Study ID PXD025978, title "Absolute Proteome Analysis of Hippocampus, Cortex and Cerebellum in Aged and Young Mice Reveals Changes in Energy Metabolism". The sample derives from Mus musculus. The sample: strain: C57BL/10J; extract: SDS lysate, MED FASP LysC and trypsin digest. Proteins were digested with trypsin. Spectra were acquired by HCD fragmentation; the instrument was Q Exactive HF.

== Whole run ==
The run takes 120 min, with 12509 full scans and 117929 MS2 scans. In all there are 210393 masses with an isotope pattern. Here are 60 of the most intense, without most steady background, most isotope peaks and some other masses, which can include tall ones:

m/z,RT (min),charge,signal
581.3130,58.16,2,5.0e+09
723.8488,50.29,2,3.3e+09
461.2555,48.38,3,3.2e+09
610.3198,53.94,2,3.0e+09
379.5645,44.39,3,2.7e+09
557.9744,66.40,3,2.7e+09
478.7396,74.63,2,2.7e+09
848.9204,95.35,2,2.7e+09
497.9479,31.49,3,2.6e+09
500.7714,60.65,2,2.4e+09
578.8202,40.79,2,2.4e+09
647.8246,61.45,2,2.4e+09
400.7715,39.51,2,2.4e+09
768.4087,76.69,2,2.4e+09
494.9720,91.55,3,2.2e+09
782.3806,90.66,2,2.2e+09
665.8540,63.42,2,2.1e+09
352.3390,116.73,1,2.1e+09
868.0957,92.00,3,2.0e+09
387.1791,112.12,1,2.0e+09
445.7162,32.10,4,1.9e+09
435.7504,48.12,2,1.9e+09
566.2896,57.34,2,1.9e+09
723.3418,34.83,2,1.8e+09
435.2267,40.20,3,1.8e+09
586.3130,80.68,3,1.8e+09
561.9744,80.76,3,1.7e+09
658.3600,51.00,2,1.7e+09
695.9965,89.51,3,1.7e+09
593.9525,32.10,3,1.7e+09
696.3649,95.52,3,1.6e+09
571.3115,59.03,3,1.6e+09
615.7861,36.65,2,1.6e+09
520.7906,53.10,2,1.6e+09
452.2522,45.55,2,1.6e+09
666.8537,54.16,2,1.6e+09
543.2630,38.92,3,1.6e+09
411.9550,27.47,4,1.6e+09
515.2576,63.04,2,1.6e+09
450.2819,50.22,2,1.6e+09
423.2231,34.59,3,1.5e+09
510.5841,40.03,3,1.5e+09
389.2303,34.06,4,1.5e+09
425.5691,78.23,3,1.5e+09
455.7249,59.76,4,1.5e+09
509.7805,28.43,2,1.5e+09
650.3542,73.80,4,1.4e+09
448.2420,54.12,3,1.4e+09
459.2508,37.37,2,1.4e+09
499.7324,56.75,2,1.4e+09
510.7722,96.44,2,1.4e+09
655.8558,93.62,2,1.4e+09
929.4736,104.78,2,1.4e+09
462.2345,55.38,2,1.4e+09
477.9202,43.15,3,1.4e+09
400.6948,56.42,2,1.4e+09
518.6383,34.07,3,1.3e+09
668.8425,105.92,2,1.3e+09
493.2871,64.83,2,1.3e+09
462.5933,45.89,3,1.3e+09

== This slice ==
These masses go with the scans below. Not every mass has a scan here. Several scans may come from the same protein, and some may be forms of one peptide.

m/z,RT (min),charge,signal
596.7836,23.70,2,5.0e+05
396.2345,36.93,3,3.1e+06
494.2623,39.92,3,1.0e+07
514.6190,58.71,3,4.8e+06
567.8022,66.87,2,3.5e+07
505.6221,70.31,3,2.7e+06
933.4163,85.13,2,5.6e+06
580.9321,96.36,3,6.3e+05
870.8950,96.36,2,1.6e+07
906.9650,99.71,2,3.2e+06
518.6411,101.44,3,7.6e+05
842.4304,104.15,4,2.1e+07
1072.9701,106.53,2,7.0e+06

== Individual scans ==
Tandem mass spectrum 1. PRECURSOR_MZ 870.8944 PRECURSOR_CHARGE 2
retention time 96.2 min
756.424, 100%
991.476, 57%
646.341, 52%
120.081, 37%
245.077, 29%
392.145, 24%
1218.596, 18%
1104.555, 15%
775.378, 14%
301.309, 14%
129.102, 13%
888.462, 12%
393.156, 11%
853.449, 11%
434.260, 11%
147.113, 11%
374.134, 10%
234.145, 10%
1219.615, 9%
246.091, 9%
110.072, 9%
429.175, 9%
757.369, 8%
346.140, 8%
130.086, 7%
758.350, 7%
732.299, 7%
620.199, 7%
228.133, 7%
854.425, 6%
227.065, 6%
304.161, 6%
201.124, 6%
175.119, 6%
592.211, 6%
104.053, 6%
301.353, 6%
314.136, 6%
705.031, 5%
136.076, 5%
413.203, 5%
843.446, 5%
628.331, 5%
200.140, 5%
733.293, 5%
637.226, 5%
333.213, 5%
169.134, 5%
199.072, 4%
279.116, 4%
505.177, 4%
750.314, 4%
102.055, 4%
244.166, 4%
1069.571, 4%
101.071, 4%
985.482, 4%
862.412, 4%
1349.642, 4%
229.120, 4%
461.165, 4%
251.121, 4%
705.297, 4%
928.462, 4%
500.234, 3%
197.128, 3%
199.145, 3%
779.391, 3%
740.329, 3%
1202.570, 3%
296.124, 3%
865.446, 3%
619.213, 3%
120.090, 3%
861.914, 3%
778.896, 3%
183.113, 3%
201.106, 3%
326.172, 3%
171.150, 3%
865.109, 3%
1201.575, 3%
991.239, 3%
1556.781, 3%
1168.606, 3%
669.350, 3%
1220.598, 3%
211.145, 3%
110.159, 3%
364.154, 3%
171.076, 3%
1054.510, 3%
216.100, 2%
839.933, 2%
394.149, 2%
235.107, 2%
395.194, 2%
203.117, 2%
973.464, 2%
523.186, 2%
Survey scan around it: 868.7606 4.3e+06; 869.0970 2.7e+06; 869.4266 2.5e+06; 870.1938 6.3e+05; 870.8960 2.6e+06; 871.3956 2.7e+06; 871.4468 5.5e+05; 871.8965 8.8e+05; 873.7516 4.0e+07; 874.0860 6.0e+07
Putative peptide: EDFMNICIEPDTVSK (0.99)
Protein: Acylglycerol kinase, mitochondrial (Agk, Q9ESW4)
Ions assigned:
* 147.113 = y1
* 234.145 = y2
* 333.213 = y3
* 434.260 = y4
* 646.341 = y6
* 775.378 = y7
* 888.462 = y8
* 991.476 = y9
* 1104.555 = y10
* 1218.596 = y11
* 1349.642 = y12
* 245.077 = b2
* 392.145 = b3
* 523.186 = b4
* 637.226 = b5
* 750.314 = b6
* 129.102 = y1-H2O
* 130.086 = y1-NH3
* 628.331 = y6-H2O
* 757.369 = y7-H2O
* 758.350 = y7-NH3
* 973.464 = y9-H2O
* 1201.575 = y11-NH3
* 227.065 = b2-H2O
* 374.134 = b3-H2O
* 505.177 = b4-H2O
* 619.213 = b5-H2O
* 620.199 = b5-NH3
* 732.299 = b6-H2O
* 733.293 = b6-NH3
* 102.055 = a1
* 364.154 = a3
* 183.113 = int(TV-H2O)
* 200.140 = int(NI-CO)
* 201.124 = int(TV)
* 228.133 = int(NI)
* 246.091 = int(MN)
* 251.121 = int(FM-CO)
* 279.116 = int(FM)
* 296.124 = int(PDT-H2O)
* 314.136 = int(PDT)
* 346.140 = int(CIE)
* 393.156 = int(FMN)
* 413.203 = int(PDTV)
* 500.234 = int(PDTVS)
* 104.053 = Imm-M
* 120.081 = Imm-F
* 1202.570 = y11-NH3 isotope

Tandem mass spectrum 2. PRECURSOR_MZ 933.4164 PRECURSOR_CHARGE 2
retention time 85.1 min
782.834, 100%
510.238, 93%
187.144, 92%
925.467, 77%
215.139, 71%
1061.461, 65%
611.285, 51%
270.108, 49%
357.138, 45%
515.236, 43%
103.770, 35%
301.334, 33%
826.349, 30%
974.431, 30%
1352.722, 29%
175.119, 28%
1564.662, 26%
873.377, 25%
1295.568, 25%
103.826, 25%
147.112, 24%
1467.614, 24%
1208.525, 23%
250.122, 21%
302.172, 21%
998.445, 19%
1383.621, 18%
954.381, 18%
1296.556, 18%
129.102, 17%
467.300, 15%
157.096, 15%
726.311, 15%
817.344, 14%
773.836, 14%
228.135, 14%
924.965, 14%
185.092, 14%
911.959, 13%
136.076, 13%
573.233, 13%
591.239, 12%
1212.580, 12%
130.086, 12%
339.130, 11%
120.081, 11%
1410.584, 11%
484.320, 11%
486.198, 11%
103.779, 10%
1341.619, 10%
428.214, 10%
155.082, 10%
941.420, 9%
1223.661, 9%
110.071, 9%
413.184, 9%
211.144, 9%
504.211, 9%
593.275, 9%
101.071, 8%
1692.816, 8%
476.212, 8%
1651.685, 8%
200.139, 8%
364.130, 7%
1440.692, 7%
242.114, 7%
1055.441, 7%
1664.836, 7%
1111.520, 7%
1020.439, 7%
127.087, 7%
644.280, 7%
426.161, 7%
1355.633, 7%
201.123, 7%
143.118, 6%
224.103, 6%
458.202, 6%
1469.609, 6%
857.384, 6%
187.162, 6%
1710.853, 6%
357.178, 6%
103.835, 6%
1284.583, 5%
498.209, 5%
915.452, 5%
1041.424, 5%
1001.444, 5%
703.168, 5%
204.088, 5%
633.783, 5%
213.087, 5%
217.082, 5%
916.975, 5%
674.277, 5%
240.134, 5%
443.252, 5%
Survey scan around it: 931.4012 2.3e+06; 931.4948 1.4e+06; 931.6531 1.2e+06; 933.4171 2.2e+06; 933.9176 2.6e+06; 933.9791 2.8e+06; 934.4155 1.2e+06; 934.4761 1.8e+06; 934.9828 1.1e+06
Putative peptide: TLSPGDSFSTFDTPYCK (0.99)
Protein: Omega-amidase NIT2 (Nit2, Q9JHW2)
Ions assigned:
* 147.112 = y1
* 250.122 = y2
* 413.184 = y3
* 510.238 = y4
* 611.285 = y5
* 726.311 = y6
* 873.377 = y7
* 974.431 = y8
* 1061.461 = y9
* 1208.525 = y10
* 1295.568 = y11
* 1410.584 = y12
* 1467.614 = y13
* 1564.662 = y14
* 782.834 = y14^2+
* 1651.685 = y15
* 826.349 = y15^2+
* 215.139 = b2
* 302.172 = b3
* 129.102 = y1-H2O
* 130.086 = y1-NH3
* 593.275 = y5-H2O
* 773.836 = y14-H2O^2+
* 817.344 = y15-H2O^2+
* 187.144 = a2
* 127.087 = int(PG-CO)
* 155.082 = int(PG)
* 157.096 = int(SP-CO)
* 185.092 = int(SP)
* 201.123 = int(LS)
* 217.082 = int(DT)
* 224.103 = int(SPG-H2O)
* 242.114 = int(SPG)
* 270.108 = int(PGD)
* 357.138 = int(SPGD)
* 364.130 = int(PYC)
* 504.211 = int(PGDSF)
* 591.239 = int(PGDSFS)
* 120.081 = Imm-F
* 136.076 = Imm-Y
Apparently also in the isolation window: RGWDENVYYTVPLVR, 2+, precursor 933.98. Ions: y1 175.119, y4 484.320, b4 515.236, b5 644.280, b7 857.384, y11 1352.722, y14 1710.853

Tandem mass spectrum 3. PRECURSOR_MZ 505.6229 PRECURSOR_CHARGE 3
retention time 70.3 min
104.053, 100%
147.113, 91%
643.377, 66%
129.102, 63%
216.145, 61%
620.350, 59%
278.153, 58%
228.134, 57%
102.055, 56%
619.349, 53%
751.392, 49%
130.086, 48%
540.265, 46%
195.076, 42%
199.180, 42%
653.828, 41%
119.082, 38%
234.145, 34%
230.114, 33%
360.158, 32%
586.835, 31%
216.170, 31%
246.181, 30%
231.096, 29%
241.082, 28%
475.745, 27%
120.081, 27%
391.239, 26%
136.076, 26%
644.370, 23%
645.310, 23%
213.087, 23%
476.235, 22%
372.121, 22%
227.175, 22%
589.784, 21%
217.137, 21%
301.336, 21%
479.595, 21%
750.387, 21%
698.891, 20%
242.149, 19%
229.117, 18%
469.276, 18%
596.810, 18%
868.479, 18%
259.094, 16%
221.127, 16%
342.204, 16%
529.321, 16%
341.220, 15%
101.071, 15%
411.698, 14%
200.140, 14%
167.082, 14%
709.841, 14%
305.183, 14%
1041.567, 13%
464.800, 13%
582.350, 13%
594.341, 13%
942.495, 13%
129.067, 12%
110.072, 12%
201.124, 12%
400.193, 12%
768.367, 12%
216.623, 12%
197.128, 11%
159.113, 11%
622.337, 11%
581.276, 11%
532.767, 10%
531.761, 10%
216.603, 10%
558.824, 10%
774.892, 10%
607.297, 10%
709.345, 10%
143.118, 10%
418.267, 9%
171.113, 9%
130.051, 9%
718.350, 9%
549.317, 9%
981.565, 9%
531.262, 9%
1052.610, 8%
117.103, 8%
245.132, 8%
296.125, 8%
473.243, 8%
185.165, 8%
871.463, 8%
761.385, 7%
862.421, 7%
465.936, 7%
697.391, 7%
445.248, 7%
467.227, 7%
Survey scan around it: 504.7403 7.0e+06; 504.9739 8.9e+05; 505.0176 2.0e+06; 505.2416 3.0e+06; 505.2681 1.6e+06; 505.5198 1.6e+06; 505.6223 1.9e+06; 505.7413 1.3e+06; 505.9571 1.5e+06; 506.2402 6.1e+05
Putative peptide: TQLDEARGLLLASK (0.99)
Protein: E3 ubiquitin-protein ligase BRE1B (Rnf40, Q3U319)
Ions assigned:
* 147.113 = y1
* 234.145 = y2
* 305.183 = y3
* 418.267 = y4
* 464.800 = y9^2+
* 529.321 = y10^2+
* 586.835 = y11^2+
* 643.377 = y12^2+
* 230.114 = b2
* 129.102 = y1-H2O
* 130.086 = y1-NH3
* 201.124 = y4-NH3^2+
* 698.891 = y13-NH3^2+
* 213.087 = b2-NH3
* 101.071 = Imm-Q
* 102.055 = Imm-E

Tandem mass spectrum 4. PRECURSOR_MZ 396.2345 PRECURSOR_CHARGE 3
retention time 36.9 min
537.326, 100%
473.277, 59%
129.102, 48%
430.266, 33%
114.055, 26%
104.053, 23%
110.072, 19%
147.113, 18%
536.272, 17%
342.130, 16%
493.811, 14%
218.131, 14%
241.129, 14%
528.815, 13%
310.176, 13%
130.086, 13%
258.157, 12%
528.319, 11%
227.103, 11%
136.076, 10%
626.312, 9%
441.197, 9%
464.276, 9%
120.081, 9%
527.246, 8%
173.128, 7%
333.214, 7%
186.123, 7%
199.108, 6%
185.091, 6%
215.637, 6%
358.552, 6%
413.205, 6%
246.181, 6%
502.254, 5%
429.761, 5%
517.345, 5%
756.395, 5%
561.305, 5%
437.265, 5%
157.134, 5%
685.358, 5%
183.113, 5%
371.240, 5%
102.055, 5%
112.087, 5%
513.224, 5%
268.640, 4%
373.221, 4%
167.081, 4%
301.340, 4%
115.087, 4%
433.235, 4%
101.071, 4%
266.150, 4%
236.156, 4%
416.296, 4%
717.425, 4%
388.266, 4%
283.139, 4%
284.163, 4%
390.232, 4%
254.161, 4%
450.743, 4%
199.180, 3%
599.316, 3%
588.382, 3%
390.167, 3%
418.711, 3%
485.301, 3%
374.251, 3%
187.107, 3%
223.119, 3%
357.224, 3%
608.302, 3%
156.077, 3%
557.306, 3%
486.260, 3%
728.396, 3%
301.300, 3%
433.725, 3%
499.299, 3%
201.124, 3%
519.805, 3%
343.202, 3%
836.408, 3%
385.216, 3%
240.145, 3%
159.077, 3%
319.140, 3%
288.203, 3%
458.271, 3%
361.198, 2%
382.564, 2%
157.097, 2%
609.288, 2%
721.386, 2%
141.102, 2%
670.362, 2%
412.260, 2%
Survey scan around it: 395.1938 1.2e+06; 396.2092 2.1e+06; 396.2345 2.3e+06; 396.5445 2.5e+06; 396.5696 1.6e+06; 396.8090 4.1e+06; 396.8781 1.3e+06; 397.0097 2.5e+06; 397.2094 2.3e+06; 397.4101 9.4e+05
Putative peptide: (ac)-ASLREATLRK (0.99)
Protein: Fucose-1-phosphate guanylyltransferase (Fpgt, G5E8F4)
Ions assigned:
* 147.113 = y1
* 416.296 = y3
* 517.345 = y4
* 588.382 = y5
* 717.425 = y6
* 437.265 = y7^2+
* 493.811 = y8^2+
* 537.326 = y9^2+
* 358.552 = y9^3+
* 114.055 = b1
* 599.316 = b5
* 670.362 = b6
* 129.102 = y1-H2O
* 130.086 = y1-NH3
* 485.301 = y8-NH3^2+
* 528.319 = y9-H2O^2+
* 528.815 = y9-NH3^2+
* 390.232 = precursor-H2O^3+
* 357.224 = int(SLR)
* 371.240 = int(TLR)
* 102.055 = Imm-E
* 112.087 = Imm-R-NH3
Apparently also in the isolation window: GKPEDVMPSVK, 3+, precursor 396.21. Ions: b2 186.123, y2 246.181, y3 333.214, y4 430.266, b5 527.246, y5 561.305, b6 626.312

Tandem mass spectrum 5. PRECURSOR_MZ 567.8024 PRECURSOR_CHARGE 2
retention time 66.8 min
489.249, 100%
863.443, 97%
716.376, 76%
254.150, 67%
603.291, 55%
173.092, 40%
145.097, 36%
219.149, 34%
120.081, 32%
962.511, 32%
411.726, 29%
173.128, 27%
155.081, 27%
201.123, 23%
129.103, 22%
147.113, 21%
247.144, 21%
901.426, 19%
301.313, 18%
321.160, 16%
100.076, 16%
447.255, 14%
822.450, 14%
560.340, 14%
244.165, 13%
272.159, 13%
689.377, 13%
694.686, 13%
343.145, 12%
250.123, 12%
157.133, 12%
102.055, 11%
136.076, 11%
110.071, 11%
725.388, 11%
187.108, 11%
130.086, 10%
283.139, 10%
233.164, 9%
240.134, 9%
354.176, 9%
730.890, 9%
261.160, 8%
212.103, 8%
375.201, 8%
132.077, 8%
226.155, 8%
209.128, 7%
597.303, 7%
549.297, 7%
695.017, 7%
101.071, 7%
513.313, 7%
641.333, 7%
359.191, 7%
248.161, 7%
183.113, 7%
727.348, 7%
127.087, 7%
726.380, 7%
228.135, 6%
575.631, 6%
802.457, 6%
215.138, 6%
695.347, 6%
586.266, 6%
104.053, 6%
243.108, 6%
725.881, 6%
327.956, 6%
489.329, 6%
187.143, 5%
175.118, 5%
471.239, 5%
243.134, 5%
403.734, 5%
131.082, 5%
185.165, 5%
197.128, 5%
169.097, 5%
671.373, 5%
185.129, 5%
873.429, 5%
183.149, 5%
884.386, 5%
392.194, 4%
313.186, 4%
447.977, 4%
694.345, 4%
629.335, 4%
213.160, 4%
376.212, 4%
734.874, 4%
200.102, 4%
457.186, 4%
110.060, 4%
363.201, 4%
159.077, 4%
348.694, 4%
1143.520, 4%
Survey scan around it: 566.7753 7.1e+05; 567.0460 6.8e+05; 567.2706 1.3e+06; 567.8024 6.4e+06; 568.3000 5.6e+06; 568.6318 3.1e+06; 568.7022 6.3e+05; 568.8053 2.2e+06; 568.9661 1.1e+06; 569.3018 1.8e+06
Putative peptide: ATVFLNPAACK (0.99)
Protein: Acylglycerol kinase, mitochondrial (Agk, Q9ESW4)
Ions assigned:
* 147.113 = y1
* 250.123 = y2
* 321.160 = y3
* 392.194 = y4
* 489.249 = y5
* 603.291 = y6
* 716.376 = y7
* 863.443 = y8
* 962.511 = y9
* 173.092 = b2
* 272.159 = b3
* 129.103 = y1-H2O
* 130.086 = y1-NH3
* 586.266 = y6-NH3
* 155.081 = b2-H2O
* 254.150 = b3-H2O
* 629.335 = b6-NH3
* 726.380 = b7-NH3
* 145.097 = a2
* 244.165 = a3
* 169.097 = int(PA)
* 173.128 = int(TV-CO)
* 183.113 = int(TV-H2O)
* 201.123 = int(TV)
* 212.103 = int(NP)
* 219.149 = int(VF-CO)
* 228.135 = int(LN)
* 233.164 = int(FL-CO)
* 240.134 = int(PAA)
* 247.144 = int(VF)
* 261.160 = int(FL)
* 283.139 = int(NPA)
* 343.145 = int(PAAC)
* 354.176 = int(NPAA)
* 375.201 = int(FLN)
* 120.081 = Imm-F

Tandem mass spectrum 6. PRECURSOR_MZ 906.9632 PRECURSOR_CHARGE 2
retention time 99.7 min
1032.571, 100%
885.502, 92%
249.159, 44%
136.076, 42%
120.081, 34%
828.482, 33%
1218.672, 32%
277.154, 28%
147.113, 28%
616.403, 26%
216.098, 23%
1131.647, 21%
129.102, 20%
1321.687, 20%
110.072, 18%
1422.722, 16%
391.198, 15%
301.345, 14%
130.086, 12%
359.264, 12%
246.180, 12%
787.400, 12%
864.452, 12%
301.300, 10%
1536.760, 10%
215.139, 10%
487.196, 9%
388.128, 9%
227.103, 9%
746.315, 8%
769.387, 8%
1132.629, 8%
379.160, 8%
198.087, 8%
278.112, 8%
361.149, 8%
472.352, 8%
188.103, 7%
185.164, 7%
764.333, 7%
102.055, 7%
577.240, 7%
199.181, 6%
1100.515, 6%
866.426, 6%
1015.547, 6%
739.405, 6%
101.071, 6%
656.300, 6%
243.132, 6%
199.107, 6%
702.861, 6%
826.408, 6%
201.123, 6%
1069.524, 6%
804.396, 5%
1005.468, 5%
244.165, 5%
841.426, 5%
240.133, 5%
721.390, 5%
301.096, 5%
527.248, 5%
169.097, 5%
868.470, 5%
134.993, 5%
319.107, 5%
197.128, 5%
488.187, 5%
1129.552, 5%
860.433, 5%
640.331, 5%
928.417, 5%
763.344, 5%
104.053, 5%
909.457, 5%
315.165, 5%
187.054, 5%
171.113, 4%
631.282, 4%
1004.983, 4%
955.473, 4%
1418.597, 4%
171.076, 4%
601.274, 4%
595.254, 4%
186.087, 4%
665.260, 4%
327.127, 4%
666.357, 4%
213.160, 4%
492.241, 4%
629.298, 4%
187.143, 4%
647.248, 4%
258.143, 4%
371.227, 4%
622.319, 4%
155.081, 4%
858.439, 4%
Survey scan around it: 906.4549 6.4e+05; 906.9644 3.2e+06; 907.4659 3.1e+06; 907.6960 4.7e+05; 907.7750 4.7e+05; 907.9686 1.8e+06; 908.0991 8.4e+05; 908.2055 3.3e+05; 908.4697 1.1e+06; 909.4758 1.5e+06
Putative peptide: LYNTCSVFGPDGSLLVK (0.99)
Protein: Omega-amidase NIT2 (Nit2, Q9JHW2)
Ions assigned:
* 147.113 = y1
* 246.180 = y2
* 359.264 = y3
* 472.352 = y4
* 616.403 = y6
* 828.482 = y8
* 885.502 = y9
* 1032.571 = y10
* 1131.647 = y11
* 1218.672 = y12
* 1321.687 = y13
* 1422.722 = y14
* 1536.760 = y15
* 277.154 = b2
* 391.198 = b3
* 492.241 = b4
* 595.254 = b5
* 928.417 = b8
* 129.102 = y1-H2O
* 130.086 = y1-NH3
* 868.470 = y9-NH3
* 1015.547 = y10-NH3
* 702.861 = y14-H2O^2+
* 841.426 = y16-H2O^2+
* 577.240 = b5-H2O
* 665.260 = b6-NH3
* 763.344 = b7-H2O
* 764.333 = b7-NH3
* 249.159 = a2
* 155.081 = int(GP)
* 185.164 = int(LV-CO)
* 188.103 = int(NT-CO)
* 198.087 = int(NT-H2O)
* 201.123 = int(SL)
* 213.160 = int(LV)
* 216.098 = int(NT)
* 240.133 = int(GSL-H2O)
* 258.143 = int(GSL)
* 278.112 = int(YN)
* 301.096 = int(NTC-H2O)
* 319.107 = int(NTC)
* 327.127 = int(GPDG)
* 361.149 = int(YNT-H2O)
* 371.227 = int(GSLL)
* 379.160 = int(YNT)
* 120.081 = Imm-F
* 136.076 = Imm-Y

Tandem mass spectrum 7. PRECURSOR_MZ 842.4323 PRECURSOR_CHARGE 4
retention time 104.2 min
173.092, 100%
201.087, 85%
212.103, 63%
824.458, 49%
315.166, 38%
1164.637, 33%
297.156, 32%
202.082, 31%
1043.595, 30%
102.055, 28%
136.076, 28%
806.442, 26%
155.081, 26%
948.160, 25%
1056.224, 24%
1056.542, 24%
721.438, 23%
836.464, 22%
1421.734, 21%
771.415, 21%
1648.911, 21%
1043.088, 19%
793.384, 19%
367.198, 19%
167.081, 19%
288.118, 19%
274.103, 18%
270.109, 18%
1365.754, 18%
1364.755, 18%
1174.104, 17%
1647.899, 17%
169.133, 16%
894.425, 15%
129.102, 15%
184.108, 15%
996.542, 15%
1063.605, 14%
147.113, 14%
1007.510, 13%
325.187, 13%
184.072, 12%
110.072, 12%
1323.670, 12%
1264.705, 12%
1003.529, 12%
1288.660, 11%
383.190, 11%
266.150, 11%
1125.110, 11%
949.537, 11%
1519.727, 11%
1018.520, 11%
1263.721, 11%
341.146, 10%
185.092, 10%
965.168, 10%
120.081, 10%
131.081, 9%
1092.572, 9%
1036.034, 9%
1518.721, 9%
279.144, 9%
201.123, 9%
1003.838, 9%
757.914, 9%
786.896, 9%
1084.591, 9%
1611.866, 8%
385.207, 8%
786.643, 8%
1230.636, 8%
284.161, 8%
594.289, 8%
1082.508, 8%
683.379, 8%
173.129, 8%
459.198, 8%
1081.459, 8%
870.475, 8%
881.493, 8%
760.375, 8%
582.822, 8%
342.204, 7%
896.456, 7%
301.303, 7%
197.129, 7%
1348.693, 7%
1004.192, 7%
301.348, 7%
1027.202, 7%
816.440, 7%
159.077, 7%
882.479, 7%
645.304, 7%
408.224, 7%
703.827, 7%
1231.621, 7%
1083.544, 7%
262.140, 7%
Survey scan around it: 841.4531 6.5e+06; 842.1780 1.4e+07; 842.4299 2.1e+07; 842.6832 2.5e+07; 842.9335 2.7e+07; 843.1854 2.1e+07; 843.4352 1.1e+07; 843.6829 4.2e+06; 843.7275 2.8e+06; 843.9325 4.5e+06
Putative peptide: no confident match

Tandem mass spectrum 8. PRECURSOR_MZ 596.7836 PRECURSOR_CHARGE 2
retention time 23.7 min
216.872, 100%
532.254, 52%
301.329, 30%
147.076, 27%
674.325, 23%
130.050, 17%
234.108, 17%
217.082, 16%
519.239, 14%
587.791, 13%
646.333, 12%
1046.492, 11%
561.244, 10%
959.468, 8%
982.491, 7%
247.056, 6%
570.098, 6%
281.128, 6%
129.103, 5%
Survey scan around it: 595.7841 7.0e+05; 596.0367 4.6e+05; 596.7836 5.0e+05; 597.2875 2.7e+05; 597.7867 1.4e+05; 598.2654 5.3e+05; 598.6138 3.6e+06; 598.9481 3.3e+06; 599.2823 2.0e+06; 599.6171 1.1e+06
Putative peptide: REQM(ox)LPSTSQ (0.90)
Protein: Acylglycerol kinase, mitochondrial (Agk, Q9ESW4)
Ions assigned:
* 147.076 = y1
* 234.108 = y2
* 519.239 = y5
* 561.244 = b4
* 674.325 = b5
* 959.468 = b8
* 1046.492 = b9
* 130.050 = y1-NH3
* 217.082 = y2-NH3
* 982.491 = b9-CH4SO
* 646.333 = a5

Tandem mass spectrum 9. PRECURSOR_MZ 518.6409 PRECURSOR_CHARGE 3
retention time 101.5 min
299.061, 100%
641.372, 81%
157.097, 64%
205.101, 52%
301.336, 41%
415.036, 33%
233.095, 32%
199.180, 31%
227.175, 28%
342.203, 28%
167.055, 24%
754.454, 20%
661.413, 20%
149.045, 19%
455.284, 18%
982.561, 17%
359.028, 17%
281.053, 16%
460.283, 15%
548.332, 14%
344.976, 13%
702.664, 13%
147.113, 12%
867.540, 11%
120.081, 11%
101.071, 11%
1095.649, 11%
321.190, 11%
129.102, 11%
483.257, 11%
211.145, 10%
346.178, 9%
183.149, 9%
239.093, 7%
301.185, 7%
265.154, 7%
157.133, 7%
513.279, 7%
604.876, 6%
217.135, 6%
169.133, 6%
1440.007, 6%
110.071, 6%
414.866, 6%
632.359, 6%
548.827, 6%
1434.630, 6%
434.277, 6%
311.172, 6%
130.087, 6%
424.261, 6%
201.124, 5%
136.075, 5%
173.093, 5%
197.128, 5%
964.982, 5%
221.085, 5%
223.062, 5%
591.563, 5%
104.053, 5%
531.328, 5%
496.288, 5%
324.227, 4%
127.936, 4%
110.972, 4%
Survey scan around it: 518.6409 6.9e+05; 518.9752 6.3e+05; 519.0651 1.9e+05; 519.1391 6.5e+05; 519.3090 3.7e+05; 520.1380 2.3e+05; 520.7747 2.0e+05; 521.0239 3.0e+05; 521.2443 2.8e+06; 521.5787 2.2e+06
Putative peptide: TMLLLDILPSRGPK (0.99)
Protein: Death domain-containing protein CRADD (Cradd, O88843)
Ions assigned:
* 147.113 = y1
* 301.185 = y3
* 641.372 = y6
* 321.190 = y6^2+
* 754.454 = y7
* 867.540 = y8
* 434.277 = y8^2+
* 982.561 = y9
* 1095.649 = y10
* 548.332 = y10^2+
* 604.876 = y11^2+
* 661.413 = y12^2+
* 233.095 = b2
* 346.178 = b3
* 129.102 = y1-H2O
* 130.087 = y1-NH3
* 205.101 = a2
* 324.227 = int(ILP)
* 342.203 = int(LLD)
* 455.284 = int(LLLD)
* 104.053 = Imm-M

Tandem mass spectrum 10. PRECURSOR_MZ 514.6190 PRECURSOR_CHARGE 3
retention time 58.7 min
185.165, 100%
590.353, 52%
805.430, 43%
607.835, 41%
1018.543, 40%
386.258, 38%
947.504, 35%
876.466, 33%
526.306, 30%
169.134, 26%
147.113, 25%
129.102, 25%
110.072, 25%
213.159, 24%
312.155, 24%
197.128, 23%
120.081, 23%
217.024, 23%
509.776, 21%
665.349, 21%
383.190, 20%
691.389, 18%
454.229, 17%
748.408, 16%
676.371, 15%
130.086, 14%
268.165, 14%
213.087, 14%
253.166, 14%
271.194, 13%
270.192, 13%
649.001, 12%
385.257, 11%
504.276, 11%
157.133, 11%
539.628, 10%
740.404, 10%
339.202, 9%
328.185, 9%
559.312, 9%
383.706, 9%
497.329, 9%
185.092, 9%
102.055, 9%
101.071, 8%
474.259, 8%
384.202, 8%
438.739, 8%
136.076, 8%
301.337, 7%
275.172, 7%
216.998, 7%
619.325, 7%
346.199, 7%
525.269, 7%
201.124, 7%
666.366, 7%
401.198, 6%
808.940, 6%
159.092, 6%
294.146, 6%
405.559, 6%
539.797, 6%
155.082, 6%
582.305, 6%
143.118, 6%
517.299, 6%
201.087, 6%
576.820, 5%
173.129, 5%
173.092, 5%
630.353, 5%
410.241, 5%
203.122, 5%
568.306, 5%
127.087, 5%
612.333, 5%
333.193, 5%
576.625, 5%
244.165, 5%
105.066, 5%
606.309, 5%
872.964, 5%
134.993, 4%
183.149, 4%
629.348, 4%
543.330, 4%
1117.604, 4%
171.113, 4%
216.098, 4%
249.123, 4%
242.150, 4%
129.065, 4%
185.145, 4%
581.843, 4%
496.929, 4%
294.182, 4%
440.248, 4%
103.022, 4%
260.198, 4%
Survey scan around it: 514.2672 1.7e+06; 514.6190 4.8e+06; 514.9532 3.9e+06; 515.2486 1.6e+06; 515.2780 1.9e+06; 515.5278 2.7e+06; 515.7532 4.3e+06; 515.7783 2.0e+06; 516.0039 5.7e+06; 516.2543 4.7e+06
Putative peptide: LVDPVAAAGGPGSRFK (0.99)
Protein: CD2 antigen cytoplasmic tail-binding protein 2 (Cd2bp2, Q9CWK3)
Ions assigned:
* 147.113 = y1
* 294.182 = y2
* 691.389 = y6
* 346.199 = y6^2+
* 748.408 = y7
* 805.430 = y8
* 876.466 = y9
* 438.739 = y9^2+
* 947.504 = y10
* 474.259 = y10^2+
* 1018.543 = y11
* 509.776 = y11^2+
* 1117.604 = y12
* 559.312 = y12^2+
* 607.835 = y13^2+
* 405.559 = y13^3+
* 665.349 = y14^2+
* 213.159 = b2
* 328.185 = b3
* 129.102 = y1-H2O
* 130.086 = y1-NH3
* 185.165 = a2
* 242.150 = int(VAA)
* 268.165 = int(PVA)
* 312.155 = int(VDP)
* 339.202 = int(PVAA)
* 383.190 = int(DPVA)
* 410.241 = int(PVAAA)
* 120.081 = Imm-F

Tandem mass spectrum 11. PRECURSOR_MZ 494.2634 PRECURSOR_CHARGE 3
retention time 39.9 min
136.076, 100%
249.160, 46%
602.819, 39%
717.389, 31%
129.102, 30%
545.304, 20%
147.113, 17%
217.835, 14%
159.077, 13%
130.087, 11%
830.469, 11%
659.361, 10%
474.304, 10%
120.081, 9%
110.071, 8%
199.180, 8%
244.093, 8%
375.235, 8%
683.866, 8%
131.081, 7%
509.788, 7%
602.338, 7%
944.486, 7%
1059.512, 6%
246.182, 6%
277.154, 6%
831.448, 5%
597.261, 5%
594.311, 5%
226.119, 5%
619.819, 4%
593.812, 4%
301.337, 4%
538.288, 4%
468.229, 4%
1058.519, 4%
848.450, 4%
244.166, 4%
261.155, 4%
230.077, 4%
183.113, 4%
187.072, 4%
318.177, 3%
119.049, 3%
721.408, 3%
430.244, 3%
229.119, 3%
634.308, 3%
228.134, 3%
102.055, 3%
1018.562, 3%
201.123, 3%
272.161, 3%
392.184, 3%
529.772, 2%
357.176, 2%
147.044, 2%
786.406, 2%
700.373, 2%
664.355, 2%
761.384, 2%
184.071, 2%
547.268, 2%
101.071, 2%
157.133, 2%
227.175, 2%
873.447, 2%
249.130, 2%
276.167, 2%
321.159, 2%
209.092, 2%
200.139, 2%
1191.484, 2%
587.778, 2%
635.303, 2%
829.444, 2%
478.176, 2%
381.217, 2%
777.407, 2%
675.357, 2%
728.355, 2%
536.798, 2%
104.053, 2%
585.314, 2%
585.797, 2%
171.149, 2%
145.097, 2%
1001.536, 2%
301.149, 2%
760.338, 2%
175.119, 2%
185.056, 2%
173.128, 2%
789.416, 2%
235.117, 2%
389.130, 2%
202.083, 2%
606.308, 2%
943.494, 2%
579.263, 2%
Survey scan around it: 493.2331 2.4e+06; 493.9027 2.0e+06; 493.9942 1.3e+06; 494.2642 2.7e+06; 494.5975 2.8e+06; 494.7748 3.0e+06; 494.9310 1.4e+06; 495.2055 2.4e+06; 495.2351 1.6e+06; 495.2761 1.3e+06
Putative peptide: not identified

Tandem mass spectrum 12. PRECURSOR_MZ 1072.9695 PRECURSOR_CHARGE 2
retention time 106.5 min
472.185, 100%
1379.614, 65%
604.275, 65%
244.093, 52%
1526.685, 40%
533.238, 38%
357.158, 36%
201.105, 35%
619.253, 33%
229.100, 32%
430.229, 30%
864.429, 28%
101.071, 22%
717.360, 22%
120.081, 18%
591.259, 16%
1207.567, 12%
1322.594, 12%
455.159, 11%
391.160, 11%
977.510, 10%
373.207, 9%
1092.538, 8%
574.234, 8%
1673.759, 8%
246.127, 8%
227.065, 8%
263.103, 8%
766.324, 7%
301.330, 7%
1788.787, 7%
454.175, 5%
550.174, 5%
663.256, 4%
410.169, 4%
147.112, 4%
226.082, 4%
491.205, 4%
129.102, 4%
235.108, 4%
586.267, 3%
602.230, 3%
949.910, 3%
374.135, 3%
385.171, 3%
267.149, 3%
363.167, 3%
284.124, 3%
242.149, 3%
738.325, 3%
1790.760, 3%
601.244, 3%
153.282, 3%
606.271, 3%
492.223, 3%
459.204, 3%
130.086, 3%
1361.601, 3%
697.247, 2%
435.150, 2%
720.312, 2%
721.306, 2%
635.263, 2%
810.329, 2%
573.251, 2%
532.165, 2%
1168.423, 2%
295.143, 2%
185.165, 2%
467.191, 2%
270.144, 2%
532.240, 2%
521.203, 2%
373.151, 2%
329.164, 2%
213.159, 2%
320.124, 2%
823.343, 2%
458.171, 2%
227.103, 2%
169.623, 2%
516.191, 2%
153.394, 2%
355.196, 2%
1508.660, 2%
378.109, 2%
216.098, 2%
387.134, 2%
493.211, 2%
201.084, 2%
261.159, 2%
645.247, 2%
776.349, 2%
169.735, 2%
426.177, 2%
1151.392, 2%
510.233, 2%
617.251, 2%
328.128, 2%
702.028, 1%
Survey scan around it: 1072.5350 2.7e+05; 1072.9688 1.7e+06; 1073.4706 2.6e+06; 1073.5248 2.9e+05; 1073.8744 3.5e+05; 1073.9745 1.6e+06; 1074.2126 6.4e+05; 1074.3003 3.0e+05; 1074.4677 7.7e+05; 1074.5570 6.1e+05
Putative peptide: unidentified

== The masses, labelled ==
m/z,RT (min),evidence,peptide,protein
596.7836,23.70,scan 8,REQM(ox)LPSTSQ,Agk
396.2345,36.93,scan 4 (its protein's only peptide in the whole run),(ac)-ASLREATLRK,Fpgt (rests on one peptide)
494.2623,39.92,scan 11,unassigned,-
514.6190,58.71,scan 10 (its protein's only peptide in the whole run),LVDPVAAAGGPGSRFK,Cd2bp2 (rests on one peptide)
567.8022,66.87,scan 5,ATVFLNPAACK,Agk
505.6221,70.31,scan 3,TQLDEARGLLLASK,Rnf40
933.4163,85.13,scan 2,TLSPGDSFSTFDTPYCK,Nit2
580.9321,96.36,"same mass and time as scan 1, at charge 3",EDFMNICIEPDTVSK,Agk
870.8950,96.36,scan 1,EDFMNICIEPDTVSK,Agk
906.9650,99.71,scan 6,LYNTCSVFGPDGSLLVK,Nit2
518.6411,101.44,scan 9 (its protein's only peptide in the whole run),TMLLLDILPSRGPK,Cradd (rests on one peptide)
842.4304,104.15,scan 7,unassigned,-
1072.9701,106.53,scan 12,unassigned,-

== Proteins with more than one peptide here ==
- Scans 1, 5 and 8: 3 peptides of Acylglycerol kinase, mitochondrial (Agk, Q9ESW4). These scans cover residues 63-73, 327-341 and 412-421 of its 421 residues.
- Scans 2 and 6: 2 peptides of Omega-amidase NIT2 (Nit2, Q9JHW2). These scans cover residues 93-109 and 131-147 of its 276 residues.